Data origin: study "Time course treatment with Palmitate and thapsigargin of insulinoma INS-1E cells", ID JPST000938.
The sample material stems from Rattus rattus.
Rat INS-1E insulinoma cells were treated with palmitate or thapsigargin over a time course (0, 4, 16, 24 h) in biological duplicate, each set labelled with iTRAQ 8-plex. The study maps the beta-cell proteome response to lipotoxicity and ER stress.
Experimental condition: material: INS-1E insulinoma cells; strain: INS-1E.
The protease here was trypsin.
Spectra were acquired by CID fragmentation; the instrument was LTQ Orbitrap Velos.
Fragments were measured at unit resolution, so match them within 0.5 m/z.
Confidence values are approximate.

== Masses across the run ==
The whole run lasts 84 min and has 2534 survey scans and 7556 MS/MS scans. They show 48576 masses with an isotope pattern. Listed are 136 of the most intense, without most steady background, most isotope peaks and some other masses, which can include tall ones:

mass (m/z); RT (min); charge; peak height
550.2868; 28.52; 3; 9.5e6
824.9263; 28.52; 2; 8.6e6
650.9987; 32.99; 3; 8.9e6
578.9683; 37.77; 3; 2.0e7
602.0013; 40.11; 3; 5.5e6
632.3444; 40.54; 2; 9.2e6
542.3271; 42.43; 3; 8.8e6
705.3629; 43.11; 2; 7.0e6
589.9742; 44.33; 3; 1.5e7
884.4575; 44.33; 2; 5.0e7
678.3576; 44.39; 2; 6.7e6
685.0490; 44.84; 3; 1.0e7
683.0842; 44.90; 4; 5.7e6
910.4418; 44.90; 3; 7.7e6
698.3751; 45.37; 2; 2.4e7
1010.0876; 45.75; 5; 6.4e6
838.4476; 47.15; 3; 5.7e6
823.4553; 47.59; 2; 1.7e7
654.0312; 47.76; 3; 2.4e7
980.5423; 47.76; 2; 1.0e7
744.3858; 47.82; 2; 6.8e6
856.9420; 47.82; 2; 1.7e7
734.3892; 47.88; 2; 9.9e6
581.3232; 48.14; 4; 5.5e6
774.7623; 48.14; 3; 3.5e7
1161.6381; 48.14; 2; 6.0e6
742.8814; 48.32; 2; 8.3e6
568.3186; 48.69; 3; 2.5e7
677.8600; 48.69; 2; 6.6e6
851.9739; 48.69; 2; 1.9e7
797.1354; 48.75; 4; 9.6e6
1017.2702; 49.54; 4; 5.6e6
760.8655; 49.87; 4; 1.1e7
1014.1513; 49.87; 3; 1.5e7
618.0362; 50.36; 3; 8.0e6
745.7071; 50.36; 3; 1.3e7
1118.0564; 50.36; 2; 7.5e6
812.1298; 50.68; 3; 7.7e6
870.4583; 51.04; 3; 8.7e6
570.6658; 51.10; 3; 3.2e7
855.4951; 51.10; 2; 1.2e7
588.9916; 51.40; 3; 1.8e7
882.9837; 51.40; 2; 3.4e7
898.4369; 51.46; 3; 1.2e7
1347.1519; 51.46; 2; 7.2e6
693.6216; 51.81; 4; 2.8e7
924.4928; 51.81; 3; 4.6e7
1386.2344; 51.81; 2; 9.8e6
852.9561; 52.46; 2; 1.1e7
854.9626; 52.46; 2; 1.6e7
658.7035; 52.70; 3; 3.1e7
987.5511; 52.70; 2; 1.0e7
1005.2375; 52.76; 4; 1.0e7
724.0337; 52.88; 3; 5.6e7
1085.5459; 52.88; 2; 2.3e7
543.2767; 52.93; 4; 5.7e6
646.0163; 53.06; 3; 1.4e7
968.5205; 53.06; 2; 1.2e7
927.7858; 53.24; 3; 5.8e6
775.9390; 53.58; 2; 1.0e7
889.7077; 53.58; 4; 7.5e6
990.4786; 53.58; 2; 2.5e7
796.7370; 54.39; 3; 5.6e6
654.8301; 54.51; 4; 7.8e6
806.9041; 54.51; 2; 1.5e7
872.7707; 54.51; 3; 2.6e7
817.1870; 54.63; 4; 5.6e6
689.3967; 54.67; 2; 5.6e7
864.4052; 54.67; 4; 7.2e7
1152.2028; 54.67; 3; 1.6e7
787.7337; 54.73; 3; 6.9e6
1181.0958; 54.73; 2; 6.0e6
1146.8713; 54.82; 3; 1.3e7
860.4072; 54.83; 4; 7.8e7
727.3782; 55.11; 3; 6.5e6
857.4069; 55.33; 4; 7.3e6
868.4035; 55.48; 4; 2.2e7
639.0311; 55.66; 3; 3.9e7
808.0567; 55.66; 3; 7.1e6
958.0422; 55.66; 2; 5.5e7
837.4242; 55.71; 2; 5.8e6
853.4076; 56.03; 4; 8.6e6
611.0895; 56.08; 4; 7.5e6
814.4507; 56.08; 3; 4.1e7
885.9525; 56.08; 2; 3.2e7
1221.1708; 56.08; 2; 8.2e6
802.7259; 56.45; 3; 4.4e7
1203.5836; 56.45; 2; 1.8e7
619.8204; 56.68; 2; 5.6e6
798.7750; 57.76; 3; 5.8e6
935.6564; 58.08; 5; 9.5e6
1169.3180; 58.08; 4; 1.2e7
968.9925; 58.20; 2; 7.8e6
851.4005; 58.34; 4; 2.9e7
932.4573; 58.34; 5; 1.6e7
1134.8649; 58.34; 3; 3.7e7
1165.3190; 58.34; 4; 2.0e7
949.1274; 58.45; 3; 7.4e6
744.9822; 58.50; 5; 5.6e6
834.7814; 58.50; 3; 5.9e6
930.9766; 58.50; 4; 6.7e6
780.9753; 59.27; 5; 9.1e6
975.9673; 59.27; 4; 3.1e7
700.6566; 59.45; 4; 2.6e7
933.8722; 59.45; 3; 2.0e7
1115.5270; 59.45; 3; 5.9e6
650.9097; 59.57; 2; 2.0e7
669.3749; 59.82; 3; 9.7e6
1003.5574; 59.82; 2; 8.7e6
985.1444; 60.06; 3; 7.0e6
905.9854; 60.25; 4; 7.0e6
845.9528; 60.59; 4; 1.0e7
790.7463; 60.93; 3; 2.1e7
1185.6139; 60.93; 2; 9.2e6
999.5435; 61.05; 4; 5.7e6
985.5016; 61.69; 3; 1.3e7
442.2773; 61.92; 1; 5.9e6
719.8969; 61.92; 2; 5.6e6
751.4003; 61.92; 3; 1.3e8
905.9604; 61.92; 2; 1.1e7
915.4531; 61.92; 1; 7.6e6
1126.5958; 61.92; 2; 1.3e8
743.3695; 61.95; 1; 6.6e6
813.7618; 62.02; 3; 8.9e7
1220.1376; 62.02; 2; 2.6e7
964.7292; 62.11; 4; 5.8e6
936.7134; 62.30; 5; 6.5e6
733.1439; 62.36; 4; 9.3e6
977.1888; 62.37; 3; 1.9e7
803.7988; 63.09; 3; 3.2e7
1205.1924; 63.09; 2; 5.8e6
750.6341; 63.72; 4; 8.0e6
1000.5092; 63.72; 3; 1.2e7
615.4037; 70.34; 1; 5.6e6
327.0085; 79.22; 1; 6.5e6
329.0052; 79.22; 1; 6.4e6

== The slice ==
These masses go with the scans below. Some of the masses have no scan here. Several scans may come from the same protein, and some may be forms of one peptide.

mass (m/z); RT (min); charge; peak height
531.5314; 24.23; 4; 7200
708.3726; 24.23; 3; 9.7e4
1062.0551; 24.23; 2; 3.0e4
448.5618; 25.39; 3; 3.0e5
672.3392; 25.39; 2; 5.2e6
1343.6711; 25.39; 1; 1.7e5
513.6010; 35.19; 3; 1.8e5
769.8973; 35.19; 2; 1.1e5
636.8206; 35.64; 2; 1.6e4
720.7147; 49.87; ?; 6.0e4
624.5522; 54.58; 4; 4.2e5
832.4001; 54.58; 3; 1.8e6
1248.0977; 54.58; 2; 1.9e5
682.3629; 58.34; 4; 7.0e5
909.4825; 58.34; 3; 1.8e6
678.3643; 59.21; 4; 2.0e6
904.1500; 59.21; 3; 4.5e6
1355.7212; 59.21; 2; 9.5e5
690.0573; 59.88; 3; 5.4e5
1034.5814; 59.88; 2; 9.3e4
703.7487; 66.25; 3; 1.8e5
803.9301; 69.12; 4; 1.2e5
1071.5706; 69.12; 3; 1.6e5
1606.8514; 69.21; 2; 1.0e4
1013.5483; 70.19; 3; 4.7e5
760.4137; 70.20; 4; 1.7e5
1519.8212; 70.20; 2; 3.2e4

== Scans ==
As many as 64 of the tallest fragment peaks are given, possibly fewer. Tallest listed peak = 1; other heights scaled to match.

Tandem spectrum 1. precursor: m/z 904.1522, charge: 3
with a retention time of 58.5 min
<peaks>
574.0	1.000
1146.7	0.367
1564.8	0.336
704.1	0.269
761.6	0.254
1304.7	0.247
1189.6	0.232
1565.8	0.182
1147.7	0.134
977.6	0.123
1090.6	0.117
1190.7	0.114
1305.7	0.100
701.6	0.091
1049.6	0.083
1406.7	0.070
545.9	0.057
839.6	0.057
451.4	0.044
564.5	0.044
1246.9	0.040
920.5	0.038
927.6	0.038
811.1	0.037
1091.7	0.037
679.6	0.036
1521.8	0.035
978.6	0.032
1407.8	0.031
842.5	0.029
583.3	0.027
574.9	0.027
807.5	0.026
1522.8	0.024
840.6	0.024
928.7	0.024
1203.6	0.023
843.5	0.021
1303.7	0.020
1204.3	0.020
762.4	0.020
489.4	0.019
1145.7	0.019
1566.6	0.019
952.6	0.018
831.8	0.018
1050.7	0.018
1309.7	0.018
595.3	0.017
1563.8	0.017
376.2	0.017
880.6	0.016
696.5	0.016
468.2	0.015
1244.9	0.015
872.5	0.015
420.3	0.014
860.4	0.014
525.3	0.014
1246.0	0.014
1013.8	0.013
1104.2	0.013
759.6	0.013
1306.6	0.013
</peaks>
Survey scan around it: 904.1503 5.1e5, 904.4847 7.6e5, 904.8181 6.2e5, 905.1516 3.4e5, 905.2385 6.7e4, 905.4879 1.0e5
Fragment ions: 451.4 y1, 545.9 b7^2, 564.5 y2, 574.0 y7^2, 679.6 y3, 701.6 b10^2, 704.1 y9^2, 761.6 y10^2, 807.5 b4, 811.1 y11^2, 839.6 y4, 840.6 y4 isotope, 920.5 b5, 927.6 b14-18^2, 977.6 b6, 978.6 b6 isotope, 1049.6 y6, 1050.7 y6 isotope, 1090.6 b7, 1091.7 b7 isotope, 1146.7 y7, 1147.7 y7 isotope, 1189.6 b8, 1190.7 b8 isotope, 1304.7 b9, 1305.7 b9 isotope, 1406.7 y9, 1407.8 y9 isotope, 1521.8 y10, 1522.8 y10 isotope, 1564.8 b11, 1565.8 b11 isotope
Ranking:
* (itraq8)-NLC(cam)DLGIVDPYPPLC(cam)DIK(itraq8) (prob. 99%)
Source protein: Methionine aminopeptidase 2 (Metap2, P38062, Rattus norvegicus)

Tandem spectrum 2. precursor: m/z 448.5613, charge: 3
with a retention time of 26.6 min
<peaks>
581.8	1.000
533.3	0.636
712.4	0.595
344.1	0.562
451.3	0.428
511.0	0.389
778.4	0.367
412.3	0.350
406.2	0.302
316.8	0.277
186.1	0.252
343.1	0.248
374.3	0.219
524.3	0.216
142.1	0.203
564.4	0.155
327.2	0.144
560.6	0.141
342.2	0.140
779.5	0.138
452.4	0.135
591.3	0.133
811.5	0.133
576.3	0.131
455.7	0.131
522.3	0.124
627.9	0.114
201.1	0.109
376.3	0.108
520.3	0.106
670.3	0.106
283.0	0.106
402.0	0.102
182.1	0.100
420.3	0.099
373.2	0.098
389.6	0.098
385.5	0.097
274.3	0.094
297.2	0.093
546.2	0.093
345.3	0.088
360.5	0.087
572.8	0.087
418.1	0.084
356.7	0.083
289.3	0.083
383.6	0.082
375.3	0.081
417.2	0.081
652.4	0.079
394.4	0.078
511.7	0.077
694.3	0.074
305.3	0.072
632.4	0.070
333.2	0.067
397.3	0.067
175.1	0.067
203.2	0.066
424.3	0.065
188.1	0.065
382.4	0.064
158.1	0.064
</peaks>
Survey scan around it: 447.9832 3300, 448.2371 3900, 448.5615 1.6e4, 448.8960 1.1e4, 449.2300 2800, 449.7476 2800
Fragment ions: 182.1 y1, 297.2 y2, 356.7 y6^2, 360.5 b4^2, 397.3 y7-18^2, 406.2 y7^2 or a1, 412.3 y3, 455.7 y8^2, 524.3 b7^2, 533.3 b2, 581.8 b8^2, 632.4 b3, 694.3 y6-18, 712.4 y6, 811.5 y7
Ranking:
* (itraq8)-EVVSRGDDY (prob. 98%)
Source protein: Methionine aminopeptidase 2 (Metap2, P38062, Rattus norvegicus)

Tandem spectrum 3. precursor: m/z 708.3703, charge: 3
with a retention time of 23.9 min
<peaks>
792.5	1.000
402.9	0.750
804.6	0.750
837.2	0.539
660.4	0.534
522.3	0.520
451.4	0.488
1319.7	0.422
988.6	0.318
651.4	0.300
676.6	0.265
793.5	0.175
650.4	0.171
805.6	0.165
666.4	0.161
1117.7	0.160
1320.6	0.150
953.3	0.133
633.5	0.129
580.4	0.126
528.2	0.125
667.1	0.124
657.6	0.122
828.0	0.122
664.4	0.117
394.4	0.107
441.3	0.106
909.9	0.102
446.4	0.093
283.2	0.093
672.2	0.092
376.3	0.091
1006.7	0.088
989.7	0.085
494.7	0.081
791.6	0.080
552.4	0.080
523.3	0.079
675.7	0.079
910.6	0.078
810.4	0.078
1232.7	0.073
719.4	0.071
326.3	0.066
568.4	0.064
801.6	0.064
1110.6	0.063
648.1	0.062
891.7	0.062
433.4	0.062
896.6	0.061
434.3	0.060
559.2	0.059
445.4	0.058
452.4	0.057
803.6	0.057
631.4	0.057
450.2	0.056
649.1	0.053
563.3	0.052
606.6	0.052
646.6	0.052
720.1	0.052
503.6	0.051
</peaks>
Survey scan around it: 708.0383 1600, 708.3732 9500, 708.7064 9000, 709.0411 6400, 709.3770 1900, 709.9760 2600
Fragment ions: 402.9 y5^2, 433.4 y1-18, 446.4 y6^2, 451.4 y1, 452.4 y1 isotope, 522.3 y2, 523.3 y2 isotope, 563.3 b2, 568.4 y8^2, 633.5 y3-17, 650.4 y3, 651.4 b10-18^2, 657.6 y10-18^2, 660.4 b10^2, 664.4 b3, 666.4 y10^2, 792.5 b5, 793.5 b5 isotope, 801.6 b13^2, 804.6 y5, 805.6 y5 isotope, 828.0 b14-18^2, 837.2 b14^2, 891.7 y6, 988.6 b7, 989.7 b7 isotope, 1006.7 y7, 1117.7 b8, 1232.7 b9, 1319.7 b10, 1320.6 b10 isotope
Ranking:
* (itraq8)-EETGAPVEDSPGQAK(itraq8) (prob. 99%)
Source protein: Secretogranin-1 (Chgb, O35314, Rattus norvegicus)

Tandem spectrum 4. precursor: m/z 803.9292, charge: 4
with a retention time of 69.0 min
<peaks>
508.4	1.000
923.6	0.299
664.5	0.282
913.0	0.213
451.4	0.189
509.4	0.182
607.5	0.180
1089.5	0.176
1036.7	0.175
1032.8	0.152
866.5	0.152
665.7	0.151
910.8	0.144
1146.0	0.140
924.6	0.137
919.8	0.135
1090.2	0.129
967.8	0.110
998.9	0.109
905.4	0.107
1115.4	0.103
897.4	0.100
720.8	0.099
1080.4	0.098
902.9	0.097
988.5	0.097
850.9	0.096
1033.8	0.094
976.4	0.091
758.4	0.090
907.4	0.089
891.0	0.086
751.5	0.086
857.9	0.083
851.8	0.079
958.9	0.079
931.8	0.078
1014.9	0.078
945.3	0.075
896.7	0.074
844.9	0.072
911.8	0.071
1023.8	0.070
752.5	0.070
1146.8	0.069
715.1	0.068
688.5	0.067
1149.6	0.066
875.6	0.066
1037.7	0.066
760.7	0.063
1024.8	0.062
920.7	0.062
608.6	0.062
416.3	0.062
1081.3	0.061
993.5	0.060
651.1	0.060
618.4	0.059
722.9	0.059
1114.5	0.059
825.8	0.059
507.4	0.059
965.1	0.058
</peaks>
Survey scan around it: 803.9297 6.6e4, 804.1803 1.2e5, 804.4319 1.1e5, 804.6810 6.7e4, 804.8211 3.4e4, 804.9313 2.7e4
Fragment ions: 451.4 y1, 508.4 y2, 509.4 y2 isotope, 607.5 y3, 608.6 y3 isotope, 664.5 y4, 665.7 y4 isotope, 688.5 y11^2, 751.5 y5, 866.5 y6, 919.8 b12^2, 923.6 y7, 924.6 y7 isotope, 976.4 b13^2, 1032.8 b14^2, 1036.7 y8, 1037.7 y8 isotope, 1089.5 b15^2, 1146.0 b16^2
Ranking:
* (ac)-SSM(ox)NPEYDYLFK(itraq8)LLLIGDSGVGK(itraq8) (prob. 99%)
Source protein: Ras-related protein Rab-1A (Rab1A, Q6NYB7, Rattus norvegicus)

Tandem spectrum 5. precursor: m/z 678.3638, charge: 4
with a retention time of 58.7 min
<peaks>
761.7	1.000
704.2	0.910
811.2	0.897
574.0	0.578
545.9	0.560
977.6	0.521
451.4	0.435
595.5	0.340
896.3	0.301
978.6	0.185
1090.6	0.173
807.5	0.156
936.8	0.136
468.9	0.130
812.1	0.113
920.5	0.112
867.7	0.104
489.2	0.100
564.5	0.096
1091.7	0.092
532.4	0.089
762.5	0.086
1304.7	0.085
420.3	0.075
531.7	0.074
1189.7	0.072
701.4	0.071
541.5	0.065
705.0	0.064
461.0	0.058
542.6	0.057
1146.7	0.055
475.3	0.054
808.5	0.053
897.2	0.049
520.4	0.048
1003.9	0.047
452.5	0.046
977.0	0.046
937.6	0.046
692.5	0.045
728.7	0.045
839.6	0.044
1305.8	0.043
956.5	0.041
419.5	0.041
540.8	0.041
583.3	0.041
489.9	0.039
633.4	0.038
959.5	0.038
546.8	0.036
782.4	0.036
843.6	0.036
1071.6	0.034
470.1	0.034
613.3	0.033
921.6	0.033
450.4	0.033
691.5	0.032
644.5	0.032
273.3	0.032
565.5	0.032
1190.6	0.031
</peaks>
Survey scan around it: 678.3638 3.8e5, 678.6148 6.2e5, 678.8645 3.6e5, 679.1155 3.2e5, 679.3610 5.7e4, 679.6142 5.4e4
Same neutral mass as scan 1, at another charge and at about the same time. Shared peaks include that scan's b10^2, y1, y2, y4, y7^2, y9^2, y10^2 and y11^2.
Fragment ions: 420.3 y4^2, 451.4 y1, 452.5 y1 isotope, 532.4 b2, 545.9 b7^2, 564.5 y2, 565.5 y2 isotope, 574.0 y7^2, 595.5 b8^2, 701.4 b10^2, 704.2 y9^2, 761.7 y10^2, 807.5 b4, 808.5 b4 isotope, 811.2 y11^2, 839.6 y4, 867.7 y12^2, 896.3 y13^2, 920.5 b5, 921.6 b5 isotope, 936.8 b14^2, 959.5 b6-18, 977.6 b6, 978.6 b6 isotope, 1090.6 b7, 1091.7 b7 isotope, 1189.7 b8, 1190.6 b8 isotope, 1304.7 b9, 1305.8 b9 isotope
Ranking:
* (itraq8)-NLC(cam)DLGIVDPYPPLC(cam)DIK(itraq8) (prob. 99%)
Source protein: Methionine aminopeptidase 2 (Metap2, P38062, Rattus norvegicus)

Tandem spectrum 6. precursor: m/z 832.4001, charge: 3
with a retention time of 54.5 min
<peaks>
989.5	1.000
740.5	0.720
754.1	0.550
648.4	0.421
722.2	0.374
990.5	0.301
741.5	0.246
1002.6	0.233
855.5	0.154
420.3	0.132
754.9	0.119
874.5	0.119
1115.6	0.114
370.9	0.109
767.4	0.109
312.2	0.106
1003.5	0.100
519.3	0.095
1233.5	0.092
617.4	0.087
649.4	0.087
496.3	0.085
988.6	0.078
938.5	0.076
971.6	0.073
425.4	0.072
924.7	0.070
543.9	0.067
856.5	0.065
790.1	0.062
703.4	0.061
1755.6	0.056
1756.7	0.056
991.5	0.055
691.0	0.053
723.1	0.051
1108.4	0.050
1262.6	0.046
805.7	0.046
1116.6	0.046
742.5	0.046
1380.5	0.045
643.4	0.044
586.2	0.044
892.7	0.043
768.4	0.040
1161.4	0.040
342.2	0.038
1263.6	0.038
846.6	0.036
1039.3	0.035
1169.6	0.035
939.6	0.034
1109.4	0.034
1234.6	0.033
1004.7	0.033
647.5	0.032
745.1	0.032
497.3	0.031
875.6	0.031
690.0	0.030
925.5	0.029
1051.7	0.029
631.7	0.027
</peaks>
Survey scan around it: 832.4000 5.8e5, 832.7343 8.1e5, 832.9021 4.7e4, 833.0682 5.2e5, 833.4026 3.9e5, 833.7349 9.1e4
Fragment ions: 312.2 y2, 370.9 y6^2, 420.3 b1, 425.4 y3, 496.3 y4, 497.3 y4 isotope, 519.3 b2, 643.4 y5, 648.4 b3, 649.4 b3 isotope, 691.0 b9^2, 740.5 y6, 741.5 y6 isotope, 745.1 y12-18^2, 754.1 y12^2, 855.5 y7, 874.5 b5, 875.6 b5 isotope, 924.7 y15^2, 989.5 b6, 990.5 b6 isotope, 1002.6 y8, 1003.5 y8 isotope, 1115.6 y9, 1116.6 y9 isotope, 1161.4 b17^2, 1233.5 b8, 1234.6 b8 isotope, 1262.6 y10, 1263.6 y10 isotope, 1380.5 b9
Ranking:
* (itraq8)-DVEPEDPM(ox)FLM(ox)DPFAIHR (prob. 99%)
Source protein: Myeloid leukemia factor 2 (Mlf2, A0ABK0LWT5, Rattus norvegicus)

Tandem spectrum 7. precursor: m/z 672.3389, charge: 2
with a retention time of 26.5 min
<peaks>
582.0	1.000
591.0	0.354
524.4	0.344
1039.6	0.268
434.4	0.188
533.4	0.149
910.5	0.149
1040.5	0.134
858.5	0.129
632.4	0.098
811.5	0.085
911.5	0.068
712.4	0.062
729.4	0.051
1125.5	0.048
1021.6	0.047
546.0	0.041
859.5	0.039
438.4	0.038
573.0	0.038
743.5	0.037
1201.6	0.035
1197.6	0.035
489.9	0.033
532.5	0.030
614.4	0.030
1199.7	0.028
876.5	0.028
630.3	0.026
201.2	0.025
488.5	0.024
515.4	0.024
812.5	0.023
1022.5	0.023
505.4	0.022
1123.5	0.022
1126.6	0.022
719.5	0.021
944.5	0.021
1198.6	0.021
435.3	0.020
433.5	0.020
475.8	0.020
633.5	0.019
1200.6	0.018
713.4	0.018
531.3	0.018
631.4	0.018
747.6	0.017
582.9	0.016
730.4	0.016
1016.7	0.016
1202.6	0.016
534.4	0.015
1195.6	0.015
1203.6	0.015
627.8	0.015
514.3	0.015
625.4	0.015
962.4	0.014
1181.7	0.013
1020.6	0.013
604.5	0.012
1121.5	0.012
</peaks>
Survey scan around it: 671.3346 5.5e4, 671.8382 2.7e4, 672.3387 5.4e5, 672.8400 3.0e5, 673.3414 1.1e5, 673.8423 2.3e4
The same neutral mass as scan 2, in a different charge state and at about the same time. Shared peaks include scan 2's b2, b3, b7^2, b8^2, y6 and y7.
Fragment ions: 434.4 b1, 435.3 b1 isotope, 505.4 a2, 515.4 b2-18, 524.4 b7^2, 533.4 b2, 534.4 b2 isotope, 582.0 b8^2, 604.5 a3, 614.4 b3-18, 632.4 b3, 633.5 b3 isotope, 712.4 y6, 713.4 y6 isotope, 719.5 b4, 811.5 y7, 812.5 y7 isotope, 858.5 b5-17, 859.5 b5-17 isotope, 910.5 y8, 911.5 y8 isotope
Ranking:
* (itraq8)-EVVSRGDDY (prob. 99%)
Source protein: Methionine aminopeptidase 2 (Metap2, P38062, Rattus norvegicus)

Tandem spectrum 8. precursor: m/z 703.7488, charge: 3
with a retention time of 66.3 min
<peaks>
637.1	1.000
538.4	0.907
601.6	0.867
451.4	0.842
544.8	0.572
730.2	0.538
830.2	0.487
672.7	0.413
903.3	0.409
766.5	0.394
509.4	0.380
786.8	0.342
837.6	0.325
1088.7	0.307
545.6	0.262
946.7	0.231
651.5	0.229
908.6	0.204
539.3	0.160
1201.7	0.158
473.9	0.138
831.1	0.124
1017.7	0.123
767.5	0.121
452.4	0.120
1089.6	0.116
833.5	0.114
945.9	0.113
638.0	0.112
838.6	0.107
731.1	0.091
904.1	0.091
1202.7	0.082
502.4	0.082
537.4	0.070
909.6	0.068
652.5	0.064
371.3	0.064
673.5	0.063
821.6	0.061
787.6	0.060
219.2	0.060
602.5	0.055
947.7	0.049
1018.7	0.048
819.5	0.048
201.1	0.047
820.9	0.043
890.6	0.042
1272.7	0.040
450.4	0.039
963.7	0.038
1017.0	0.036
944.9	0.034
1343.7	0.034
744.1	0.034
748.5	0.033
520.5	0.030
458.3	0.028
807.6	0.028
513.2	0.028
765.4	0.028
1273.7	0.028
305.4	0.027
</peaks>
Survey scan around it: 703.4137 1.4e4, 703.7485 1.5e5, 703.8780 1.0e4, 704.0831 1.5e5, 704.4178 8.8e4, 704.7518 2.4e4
Fragment ions: 451.4 y1, 452.4 y1 isotope, 509.4 b6^2, 601.6 b8^2, 637.1 b9^2, 651.5 y3, 652.5 y3 isotope, 730.2 b10^2, 819.5 y4-18, 830.2 b12^2, 837.6 y4, 838.6 y4 isotope, 890.6 y5-18, 908.6 y5, 909.6 y5 isotope, 1017.7 b6, 1018.7 b6 isotope, 1201.7 b8, 1202.7 b8 isotope, 1272.7 b9, 1273.7 b9 isotope
Ranking:
* (itraq8)-ARVLLC(cam)PSAWSIK(itraq8) (prob. 75%)
* (itraq8)-ARVLLC(cam)PSAWISK(itraq8) (prob. 15%)
The peaks leave doubt about the order of one residue pair.
Source protein: Phosphatidylserine synthase 2 (Predicted), isoform CRA_b (Ptdss2_predicted, A6HXQ0, Rattus norvegicus), if the peptide is right

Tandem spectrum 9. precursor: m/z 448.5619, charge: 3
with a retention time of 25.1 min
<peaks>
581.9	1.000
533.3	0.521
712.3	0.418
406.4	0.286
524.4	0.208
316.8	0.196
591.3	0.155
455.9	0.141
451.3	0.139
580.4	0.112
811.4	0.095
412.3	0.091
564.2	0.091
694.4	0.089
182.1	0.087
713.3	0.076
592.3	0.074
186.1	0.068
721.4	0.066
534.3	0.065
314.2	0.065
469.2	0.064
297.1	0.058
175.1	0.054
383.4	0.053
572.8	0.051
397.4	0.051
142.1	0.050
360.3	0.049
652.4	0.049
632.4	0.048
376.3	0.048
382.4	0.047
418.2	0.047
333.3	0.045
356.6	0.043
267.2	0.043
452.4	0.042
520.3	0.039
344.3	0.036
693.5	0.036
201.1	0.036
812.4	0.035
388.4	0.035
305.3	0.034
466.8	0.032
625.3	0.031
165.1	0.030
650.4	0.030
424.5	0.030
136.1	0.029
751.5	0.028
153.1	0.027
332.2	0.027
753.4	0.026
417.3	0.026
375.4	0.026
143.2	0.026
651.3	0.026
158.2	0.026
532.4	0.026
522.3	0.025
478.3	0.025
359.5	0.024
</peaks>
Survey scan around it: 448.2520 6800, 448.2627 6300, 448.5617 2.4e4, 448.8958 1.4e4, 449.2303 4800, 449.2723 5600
Same neutral mass as scan 7, in a different charge state. Shared peaks include scan 7's b2, b3, b7^2, b8^2, y6 and y7.
Fragment ions: 136.1 imm. Y, 182.1 y1, 297.1 y2, 316.8 b3^2, 356.6 y6^2, 406.4 y7^2, 412.3 y3, 455.9 y8^2, 466.8 b6^2, 469.2 y4, 524.4 b7^2, 533.3 b2, 534.3 b2 isotope, 581.9 b8^2, 625.3 y5, 632.4 b3, 712.3 y6, 713.3 y6 isotope, 811.4 y7, 812.4 y7 isotope
Ranking:
* (itraq8)-EVVSRGDDY (prob. 99%)
Source protein: Methionine aminopeptidase 2 (Metap2, P38062, Rattus norvegicus)

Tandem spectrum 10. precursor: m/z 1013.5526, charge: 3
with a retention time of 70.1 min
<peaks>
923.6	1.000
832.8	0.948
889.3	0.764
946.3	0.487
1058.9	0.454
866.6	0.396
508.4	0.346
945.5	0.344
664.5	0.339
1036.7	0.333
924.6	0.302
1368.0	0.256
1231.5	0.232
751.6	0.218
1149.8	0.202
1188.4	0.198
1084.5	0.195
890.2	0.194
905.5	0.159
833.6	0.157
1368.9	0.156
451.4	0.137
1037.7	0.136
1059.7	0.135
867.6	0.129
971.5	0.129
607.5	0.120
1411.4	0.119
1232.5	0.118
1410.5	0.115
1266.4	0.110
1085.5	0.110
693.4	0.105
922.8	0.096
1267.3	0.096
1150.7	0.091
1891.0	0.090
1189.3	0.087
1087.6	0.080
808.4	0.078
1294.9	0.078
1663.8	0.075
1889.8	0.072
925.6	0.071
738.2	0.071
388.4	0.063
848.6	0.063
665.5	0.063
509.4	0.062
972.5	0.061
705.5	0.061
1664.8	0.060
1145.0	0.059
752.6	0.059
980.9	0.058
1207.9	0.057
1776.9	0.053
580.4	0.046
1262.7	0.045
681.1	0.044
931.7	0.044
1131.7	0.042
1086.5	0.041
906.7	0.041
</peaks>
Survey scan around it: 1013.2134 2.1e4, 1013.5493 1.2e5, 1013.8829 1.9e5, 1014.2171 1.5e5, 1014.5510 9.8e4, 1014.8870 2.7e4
Compared with scan 4, the neutral mass is about 174.05 Da lighter. Shared peaks include scan 4's y1, y2, y3, y4, y5, y6, y7 and y8. Shifted by that mass, divided by the ion's charge: scan 4's b12^2 to 832.8 (b10^2 here), b13^2 to 889.3 (b11^2 here), b14^2 to 945.5 (b12^2 here), b16^2 to 1058.9 (b14^2 here).
Fragment ions: 451.4 y1, 508.4 y2, 509.4 y2 isotope, 607.5 y3, 664.5 y4, 665.5 y4 isotope, 693.4 b5, 751.6 y5, 752.6 y5 isotope, 808.4 b6, 832.8 b10^2, 848.6 y6-18, 866.6 y6, 867.6 y6 isotope, 889.3 b11^2, 923.6 y7, 924.6 y7 isotope, 945.5 b12^2, 971.5 b7, 972.5 b7 isotope, 1036.7 y8, 1037.7 y8 isotope, 1058.9 b14^2, 1084.5 b8, 1085.5 b8 isotope, 1131.7 y9-18, 1145.0 b16^2, 1149.8 y9, 1150.7 y9 isotope, 1188.4 b17^2, 1207.9 b18-18^2, 1231.5 b9, 1232.5 b9 isotope, 1266.4 b19^2, 1294.9 b20^2, 1663.8 b10, 1664.8 b10 isotope, 1776.9 b11
Ranking:
* (ac)-M(ox)NPEYDYLFK(itraq8)LLLIGDSGVGK(itraq8) (prob. 99%)
Source protein: Ras-related protein Rab-1A (Rab1A, Q6NYB7, Rattus norvegicus) (or a close relative)

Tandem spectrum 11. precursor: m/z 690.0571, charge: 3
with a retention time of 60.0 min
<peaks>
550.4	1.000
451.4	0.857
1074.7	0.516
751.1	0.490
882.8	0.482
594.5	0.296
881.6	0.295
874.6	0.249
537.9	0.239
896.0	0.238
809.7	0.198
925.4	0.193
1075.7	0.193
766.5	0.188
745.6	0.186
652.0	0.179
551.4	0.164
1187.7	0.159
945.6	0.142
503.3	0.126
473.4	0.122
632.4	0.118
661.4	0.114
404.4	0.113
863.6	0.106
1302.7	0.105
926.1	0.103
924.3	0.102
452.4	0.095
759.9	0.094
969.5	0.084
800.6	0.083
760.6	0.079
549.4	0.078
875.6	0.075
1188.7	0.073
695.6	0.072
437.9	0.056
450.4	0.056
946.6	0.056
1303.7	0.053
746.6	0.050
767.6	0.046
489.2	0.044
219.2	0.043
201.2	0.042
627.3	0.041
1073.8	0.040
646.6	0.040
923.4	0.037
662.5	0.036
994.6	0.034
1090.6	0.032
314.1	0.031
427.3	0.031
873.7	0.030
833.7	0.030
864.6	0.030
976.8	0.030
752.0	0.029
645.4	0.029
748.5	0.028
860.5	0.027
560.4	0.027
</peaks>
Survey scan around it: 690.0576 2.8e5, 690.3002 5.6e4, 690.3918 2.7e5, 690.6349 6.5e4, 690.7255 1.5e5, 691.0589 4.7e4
Fragment ions: 404.4 b1, 451.4 y1, 452.4 y1 isotope, 473.4 b6^2, 503.3 b2, 537.9 b7^2, 550.4 y2, 551.4 y2 isotope, 594.5 b8^2, 632.4 b3, 652.0 b9^2, 661.4 y3-18, 695.6 b10^2, 745.6 b4, 746.6 b4 isotope, 748.5 y4-18, 751.1 b11-18^2, 759.9 b11^2, 766.5 y4, 767.6 y4 isotope, 800.6 b12-18^2, 809.7 b12^2, 863.6 y5-18, 874.6 b5, 875.6 b5 isotope, 881.6 y5, 945.6 b6, 946.6 b6 isotope, 994.6 y6, 1074.7 b7, 1075.7 b7 isotope, 1187.7 b8, 1188.7 b8 isotope, 1302.7 b9, 1303.7 b9 isotope
Ranking:
* (itraq8)-VVEIEAEIDSEVK(itraq8) (prob. 99%)
Source protein: Nuclear autoantigenic sperm protein (Nasp, Q66HD3, Rattus norvegicus)

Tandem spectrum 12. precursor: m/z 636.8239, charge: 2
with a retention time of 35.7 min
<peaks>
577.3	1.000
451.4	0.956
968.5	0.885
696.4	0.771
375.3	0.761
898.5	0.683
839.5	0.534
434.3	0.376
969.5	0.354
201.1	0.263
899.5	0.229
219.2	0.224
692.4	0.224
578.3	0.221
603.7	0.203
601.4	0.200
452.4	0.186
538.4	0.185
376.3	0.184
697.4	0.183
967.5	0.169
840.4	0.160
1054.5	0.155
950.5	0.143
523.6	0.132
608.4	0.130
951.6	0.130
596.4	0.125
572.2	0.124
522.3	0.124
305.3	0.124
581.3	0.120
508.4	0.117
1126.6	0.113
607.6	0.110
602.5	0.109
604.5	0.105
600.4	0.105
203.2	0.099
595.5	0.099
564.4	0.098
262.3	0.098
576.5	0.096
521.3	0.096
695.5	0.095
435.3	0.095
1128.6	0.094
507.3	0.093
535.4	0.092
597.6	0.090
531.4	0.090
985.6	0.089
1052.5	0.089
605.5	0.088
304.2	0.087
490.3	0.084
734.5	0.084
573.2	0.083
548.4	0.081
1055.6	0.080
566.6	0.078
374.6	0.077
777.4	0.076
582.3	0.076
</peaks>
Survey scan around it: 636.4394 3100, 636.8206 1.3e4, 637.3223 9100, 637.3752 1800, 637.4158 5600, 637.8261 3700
Fragment ions: 375.3 y3, 376.3 y3 isotope, 434.3 b1, 435.3 b1 isotope, 490.3 y4, 577.3 y5, 578.3 y5 isotope, 581.3 b2, 692.4 y6, 696.4 b3, 697.4 b3 isotope, 839.5 y7, 840.4 y7 isotope, 898.5 b5, 899.5 b5 isotope, 967.5 b6-18, 985.6 b6
Ranking:
* (itraq8)-EFDSDSLR (prob. 99%)
Source protein: Ankyrin-3 (Ank3, O70511, Rattus norvegicus)

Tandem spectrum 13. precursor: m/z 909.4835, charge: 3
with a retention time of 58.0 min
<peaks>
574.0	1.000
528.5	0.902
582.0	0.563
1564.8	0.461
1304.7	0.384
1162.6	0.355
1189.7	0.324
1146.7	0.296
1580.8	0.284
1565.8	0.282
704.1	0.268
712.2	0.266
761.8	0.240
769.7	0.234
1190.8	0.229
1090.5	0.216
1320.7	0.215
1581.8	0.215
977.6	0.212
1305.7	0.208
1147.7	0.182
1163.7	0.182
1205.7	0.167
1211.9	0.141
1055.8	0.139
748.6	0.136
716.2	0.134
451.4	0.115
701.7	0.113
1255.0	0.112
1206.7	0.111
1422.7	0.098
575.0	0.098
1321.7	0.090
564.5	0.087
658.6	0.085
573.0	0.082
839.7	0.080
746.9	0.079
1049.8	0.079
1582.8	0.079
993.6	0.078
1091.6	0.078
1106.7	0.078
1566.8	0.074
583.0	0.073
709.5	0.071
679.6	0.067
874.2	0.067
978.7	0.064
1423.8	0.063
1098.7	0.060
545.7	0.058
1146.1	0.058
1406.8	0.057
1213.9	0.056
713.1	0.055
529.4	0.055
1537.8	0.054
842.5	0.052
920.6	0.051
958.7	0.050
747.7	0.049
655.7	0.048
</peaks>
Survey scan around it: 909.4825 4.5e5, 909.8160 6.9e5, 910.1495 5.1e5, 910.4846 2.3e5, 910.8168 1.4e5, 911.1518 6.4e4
Fragment ions: 451.4 y1, 564.5 y2, 582.0 y7^2, 679.6 y3, 701.7 b10^2, 712.2 y9^2, 769.7 y10^2, 920.6 b5, 977.6 b6, 978.7 b6 isotope, 1090.5 b7, 1091.6 b7 isotope, 1162.6 y7, 1163.7 y7 isotope, 1189.7 b8, 1190.8 b8 isotope, 1304.7 b9, 1305.7 b9 isotope, 1422.7 y9, 1423.8 y9 isotope, 1537.8 y10, 1564.8 b11, 1565.8 b11 isotope
Ranking:
* (itraq8)-NLC(cam)DLGIVDPYP(ox)PLC(cam)DIK(itraq8) (prob. 40%)
* (itraq8)-NLC(cam)DLGIVDP(ox)YPPLC(cam)DIK(itraq8) (prob. 25%)
* (itraq8)-NLC(cam)DLGIVDPYPP(ox)LC(cam)DIK(itraq8) (prob. 10%)
* anything else (prob. 25%)
The doubt is over which residue is modified.
Source protein: Methionine aminopeptidase 2 (Metap2, P38062, Rattus norvegicus), if the peptide is right

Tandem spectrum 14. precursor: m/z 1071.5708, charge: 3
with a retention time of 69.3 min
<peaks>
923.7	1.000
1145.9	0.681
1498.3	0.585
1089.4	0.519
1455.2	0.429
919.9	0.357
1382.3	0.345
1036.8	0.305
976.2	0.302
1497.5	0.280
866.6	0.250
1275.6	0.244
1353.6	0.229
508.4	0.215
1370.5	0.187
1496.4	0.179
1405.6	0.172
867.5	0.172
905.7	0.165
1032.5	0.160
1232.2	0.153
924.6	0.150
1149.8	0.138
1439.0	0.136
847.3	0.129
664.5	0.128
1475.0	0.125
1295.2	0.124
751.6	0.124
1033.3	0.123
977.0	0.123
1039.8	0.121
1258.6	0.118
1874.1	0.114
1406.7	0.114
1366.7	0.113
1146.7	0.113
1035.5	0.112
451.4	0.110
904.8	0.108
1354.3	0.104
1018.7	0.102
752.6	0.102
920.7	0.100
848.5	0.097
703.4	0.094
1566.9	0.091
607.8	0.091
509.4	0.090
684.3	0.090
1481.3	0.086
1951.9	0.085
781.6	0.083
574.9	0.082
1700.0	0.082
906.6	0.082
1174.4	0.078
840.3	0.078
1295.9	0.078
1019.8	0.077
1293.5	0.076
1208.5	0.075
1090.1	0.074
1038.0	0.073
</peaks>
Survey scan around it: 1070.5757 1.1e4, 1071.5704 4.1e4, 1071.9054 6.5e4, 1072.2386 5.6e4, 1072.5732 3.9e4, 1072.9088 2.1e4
Same neutral mass as scan 4, in a different charge state and at about the same time. Recurring here: that scan's b16^2, y1, y2, y4, y5, y6, y7 and y8.
Fragment ions: 451.4 y1, 508.4 y2, 509.4 y2 isotope, 664.5 y4, 703.4 b11^2, 751.6 y5, 866.6 y6, 904.8 y12^2, 905.7 y7-18, 919.9 b12^2, 923.7 y7, 924.6 y7 isotope, 976.2 b13^2, 1018.7 y8-18, 1032.5 b14^2, 1036.8 y8, 1089.4 b15^2, 1145.9 b16^2, 1149.8 y9, 1258.6 b10, 1275.6 b19^2, 1353.6 b21^2, 1405.6 b11, 1406.7 b11 isotope
Ranking:
* (ac)-SSM(ox)NPEYDYLFK(itraq8)LLLIGDSGVGK(itraq8) (prob. 99%)
Source protein: Ras-related protein Rab-1A (Rab1A, Q6NYB7, Rattus norvegicus)

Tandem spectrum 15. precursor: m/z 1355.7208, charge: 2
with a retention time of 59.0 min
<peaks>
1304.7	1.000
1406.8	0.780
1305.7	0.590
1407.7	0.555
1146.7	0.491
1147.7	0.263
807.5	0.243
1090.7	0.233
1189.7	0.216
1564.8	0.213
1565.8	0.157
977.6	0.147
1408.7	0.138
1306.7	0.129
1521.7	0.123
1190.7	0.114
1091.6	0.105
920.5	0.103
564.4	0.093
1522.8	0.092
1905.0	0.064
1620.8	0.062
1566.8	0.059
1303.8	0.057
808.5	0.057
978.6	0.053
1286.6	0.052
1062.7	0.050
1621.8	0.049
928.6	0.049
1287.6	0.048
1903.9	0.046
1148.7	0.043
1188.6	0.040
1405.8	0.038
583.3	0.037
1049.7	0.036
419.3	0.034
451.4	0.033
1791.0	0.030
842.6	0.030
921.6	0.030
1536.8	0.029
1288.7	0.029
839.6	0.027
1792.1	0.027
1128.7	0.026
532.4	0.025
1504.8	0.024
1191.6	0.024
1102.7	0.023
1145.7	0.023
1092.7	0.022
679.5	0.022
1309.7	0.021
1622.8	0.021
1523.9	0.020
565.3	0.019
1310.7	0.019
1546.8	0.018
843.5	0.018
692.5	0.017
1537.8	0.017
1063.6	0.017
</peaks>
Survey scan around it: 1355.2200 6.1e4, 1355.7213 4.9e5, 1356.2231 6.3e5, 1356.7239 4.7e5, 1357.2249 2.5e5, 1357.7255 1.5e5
The same neutral mass as scan 5, at another charge and at about the same time. Recurring here: scan 5's b5, b6, b7, b8, b9, y1, y2 and y4.
Fragment ions: 419.3 b1, 451.4 y1, 532.4 b2, 564.4 y2, 565.3 y2 isotope, 679.5 y3, 807.5 b4, 808.5 b4 isotope, 839.6 y4, 920.5 b5, 921.6 b5 isotope, 977.6 b6, 978.6 b6 isotope, 1049.7 y6, 1062.7 a7, 1090.7 b7, 1091.6 b7 isotope, 1128.7 y7-18, 1146.7 y7, 1147.7 y7 isotope, 1189.7 b8, 1190.7 b8 isotope, 1286.6 b9-18, 1304.7 b9, 1305.7 b9 isotope, 1309.7 y8, 1310.7 y8 isotope, 1406.8 y9, 1407.7 y9 isotope, 1504.8 y10-17, 1521.7 y10, 1522.8 y10 isotope, 1536.8 a11, 1546.8 b11-18, 1564.8 b11, 1565.8 b11 isotope, 1620.8 y11, 1621.8 y11 isotope, 1791.0 y13, 1792.1 y13 isotope
Ranking:
* (itraq8)-NLC(cam)DLGIVDPYPPLC(cam)DIK(itraq8) (prob. 99%)
Source protein: Methionine aminopeptidase 2 (Metap2, P38062, Rattus norvegicus)

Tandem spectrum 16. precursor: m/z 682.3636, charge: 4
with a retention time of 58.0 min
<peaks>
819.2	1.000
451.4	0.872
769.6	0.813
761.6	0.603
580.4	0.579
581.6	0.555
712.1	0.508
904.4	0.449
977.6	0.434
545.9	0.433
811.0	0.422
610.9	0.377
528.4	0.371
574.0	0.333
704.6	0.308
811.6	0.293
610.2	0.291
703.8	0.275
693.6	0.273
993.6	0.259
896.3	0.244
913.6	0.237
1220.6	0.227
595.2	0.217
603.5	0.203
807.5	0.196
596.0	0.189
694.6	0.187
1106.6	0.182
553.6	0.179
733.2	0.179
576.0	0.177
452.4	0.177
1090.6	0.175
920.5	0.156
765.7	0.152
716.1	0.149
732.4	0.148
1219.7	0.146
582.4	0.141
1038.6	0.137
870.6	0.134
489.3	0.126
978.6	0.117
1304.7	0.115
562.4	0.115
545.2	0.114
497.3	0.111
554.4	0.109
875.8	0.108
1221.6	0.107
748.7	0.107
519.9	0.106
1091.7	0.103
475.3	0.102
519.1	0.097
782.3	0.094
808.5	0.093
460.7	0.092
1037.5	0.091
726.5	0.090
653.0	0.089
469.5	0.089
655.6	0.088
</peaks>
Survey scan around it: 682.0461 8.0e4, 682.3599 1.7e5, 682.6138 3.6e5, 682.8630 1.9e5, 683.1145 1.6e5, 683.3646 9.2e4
Fragment ions: 451.4 y1, 452.4 y1 isotope, 653.0 b9^2, 712.1 y9^2, 769.6 y10^2, 807.5 b4, 808.5 b4 isotope, 819.2 y11^2, 875.8 y12^2, 904.4 y13^2, 920.5 b5, 977.6 b6, 978.6 b6 isotope, 1090.6 b7, 1091.7 b7 isotope, 1304.7 b9
Ranking:
* (itraq8)-NLC(cam)DLGIVDPYP(ox)PLC(cam)DIK(itraq8) (prob. 20%)
* (itraq8)-NLC(cam)DLGIVDPYPP(ox)LC(cam)DIK(itraq8) (prob. 20%)
* (itraq8)-NLC(cam)DLGIVDP(ox)YPPLC(cam)DIK(itraq8) (prob. 20%)
* anything else (prob. 40%)
The doubt is over which residue is modified.
Source protein: Methionine aminopeptidase 2 (Metap2, P38062, Rattus norvegicus), if the peptide is right

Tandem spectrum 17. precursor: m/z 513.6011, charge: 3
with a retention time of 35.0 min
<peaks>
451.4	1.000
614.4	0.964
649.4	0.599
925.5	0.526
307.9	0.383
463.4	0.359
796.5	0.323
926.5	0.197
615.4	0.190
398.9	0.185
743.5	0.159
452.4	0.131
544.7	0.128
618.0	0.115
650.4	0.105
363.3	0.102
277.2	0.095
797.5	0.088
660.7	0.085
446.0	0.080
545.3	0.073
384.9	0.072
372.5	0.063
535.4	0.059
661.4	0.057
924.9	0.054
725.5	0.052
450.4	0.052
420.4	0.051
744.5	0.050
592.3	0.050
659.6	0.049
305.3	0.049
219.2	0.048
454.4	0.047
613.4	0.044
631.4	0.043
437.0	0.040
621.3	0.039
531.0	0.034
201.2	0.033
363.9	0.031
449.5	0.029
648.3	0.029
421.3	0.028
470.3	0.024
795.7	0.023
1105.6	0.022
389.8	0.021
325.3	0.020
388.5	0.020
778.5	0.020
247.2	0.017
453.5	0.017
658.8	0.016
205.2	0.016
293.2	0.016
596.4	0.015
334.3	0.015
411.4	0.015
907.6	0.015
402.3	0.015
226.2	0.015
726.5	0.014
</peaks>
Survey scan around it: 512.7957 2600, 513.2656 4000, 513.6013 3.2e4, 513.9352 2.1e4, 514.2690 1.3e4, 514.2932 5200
Fragment ions: 307.9 y2^2, 325.3 b4^2, 372.5 y3^2, 389.8 b5-18^2, 398.9 b5^2, 420.4 b1, 446.0 y4^2, 451.4 y1, 452.4 y1 isotope, 454.4 b6-18^2, 463.4 b6^2, 535.4 b2, 544.7 b7^2, 592.3 b3, 614.4 y2, 615.4 y2 isotope, 631.4 b4-18, 649.4 b4, 650.4 b4 isotope, 725.5 y3-18, 726.5 y3-18 isotope, 743.5 y3, 744.5 y3 isotope, 796.5 b5, 797.5 b5 isotope, 925.5 b6, 926.5 b6 isotope
Ranking:
* (itraq8)-DDGGFEYK(itraq8) (prob. 99%)
Source protein: Coatomer subunit gamma-2 (Copg2, D4ABY2, Rattus norvegicus)

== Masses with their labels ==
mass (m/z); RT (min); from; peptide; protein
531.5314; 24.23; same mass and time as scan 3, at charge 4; (itraq8)-EETGAPVEDSPGQAK(itraq8); Chgb
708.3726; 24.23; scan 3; (itraq8)-EETGAPVEDSPGQAK(itraq8); Chgb
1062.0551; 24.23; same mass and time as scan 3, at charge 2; (itraq8)-EETGAPVEDSPGQAK(itraq8); Chgb
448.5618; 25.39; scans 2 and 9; (itraq8)-EVVSRGDDY; Metap2
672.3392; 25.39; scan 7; (itraq8)-EVVSRGDDY; Metap2
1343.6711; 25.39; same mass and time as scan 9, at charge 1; (itraq8)-EVVSRGDDY; Metap2
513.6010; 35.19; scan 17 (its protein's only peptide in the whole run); (itraq8)-DDGGFEYK(itraq8); Copg2 (rests on one peptide)
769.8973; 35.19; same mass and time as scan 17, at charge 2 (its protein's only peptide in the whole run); (itraq8)-DDGGFEYK(itraq8); Copg2 (rests on one peptide)
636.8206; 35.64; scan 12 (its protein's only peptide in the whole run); (itraq8)-EFDSDSLR; Ank3 (rests on one peptide)
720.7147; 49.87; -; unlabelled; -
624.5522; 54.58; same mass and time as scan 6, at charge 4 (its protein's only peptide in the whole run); (itraq8)-DVEPEDPM(ox)FLM(ox)DPFAIHR; Mlf2 (rests on one peptide)
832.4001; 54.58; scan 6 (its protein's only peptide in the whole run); (itraq8)-DVEPEDPM(ox)FLM(ox)DPFAIHR; Mlf2 (rests on one peptide)
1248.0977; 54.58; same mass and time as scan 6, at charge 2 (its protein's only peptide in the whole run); (itraq8)-DVEPEDPM(ox)FLM(ox)DPFAIHR; Mlf2 (rests on one peptide)
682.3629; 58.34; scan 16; (itraq8)-NLC(cam)DLGIVDPYP(ox)PLC(cam)DIK(itraq8) (only a guess); Metap2, if the peptide is right
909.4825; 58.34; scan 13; (itraq8)-NLC(cam)DLGIVDPYP(ox)PLC(cam)DIK(itraq8) (only a guess); Metap2, if the peptide is right
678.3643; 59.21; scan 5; (itraq8)-NLC(cam)DLGIVDPYPPLC(cam)DIK(itraq8); Metap2
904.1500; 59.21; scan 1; (itraq8)-NLC(cam)DLGIVDPYPPLC(cam)DIK(itraq8); Metap2
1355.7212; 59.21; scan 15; (itraq8)-NLC(cam)DLGIVDPYPPLC(cam)DIK(itraq8); Metap2
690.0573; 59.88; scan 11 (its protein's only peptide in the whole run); (itraq8)-VVEIEAEIDSEVK(itraq8); Nasp (rests on one peptide)
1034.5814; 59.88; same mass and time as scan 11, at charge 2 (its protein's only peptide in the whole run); (itraq8)-VVEIEAEIDSEVK(itraq8); Nasp (rests on one peptide)
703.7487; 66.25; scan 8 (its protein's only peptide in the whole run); (itraq8)-ARVLLC(cam)PSAWSIK(itraq8) (uncertain); Phosphatidylserine synthase 2 (Predicted), isoform CRA_b (A6HXQ0), if the peptide is right (rests on one peptide)
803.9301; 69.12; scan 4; (ac)-SSM(ox)NPEYDYLFK(itraq8)LLLIGDSGVGK(itraq8); Rab1A
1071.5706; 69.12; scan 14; (ac)-SSM(ox)NPEYDYLFK(itraq8)LLLIGDSGVGK(itraq8); Rab1A
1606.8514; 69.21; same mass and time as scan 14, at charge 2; (ac)-SSM(ox)NPEYDYLFK(itraq8)LLLIGDSGVGK(itraq8); Rab1A
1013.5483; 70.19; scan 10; (ac)-M(ox)NPEYDYLFK(itraq8)LLLIGDSGVGK(itraq8); Rab1A (or a close relative)
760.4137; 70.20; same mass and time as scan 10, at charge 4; (ac)-M(ox)NPEYDYLFK(itraq8)LLLIGDSGVGK(itraq8); Rab1A (or a close relative)
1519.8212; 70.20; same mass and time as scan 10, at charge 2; (ac)-M(ox)NPEYDYLFK(itraq8)LLLIGDSGVGK(itraq8); Rab1A (or a close relative)

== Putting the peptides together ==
- Scans 1, 2, 5, 7, 9 and 15: 2 peptides of Methionine aminopeptidase 2 (Metap2, P38062, Rattus norvegicus). These scans cover residues 434-451 and 470-478 of its 478 residues. Scans 13 and 16 may belong here too.
- Scans 4, 10 and 14: 2 peptides of Ras-related protein Rab-1A (Rab1A, Q6NYB7, Rattus norvegicus). These scans cover residues 2-24 of its 205 residues. 1 of the peptides could also come from a close relative.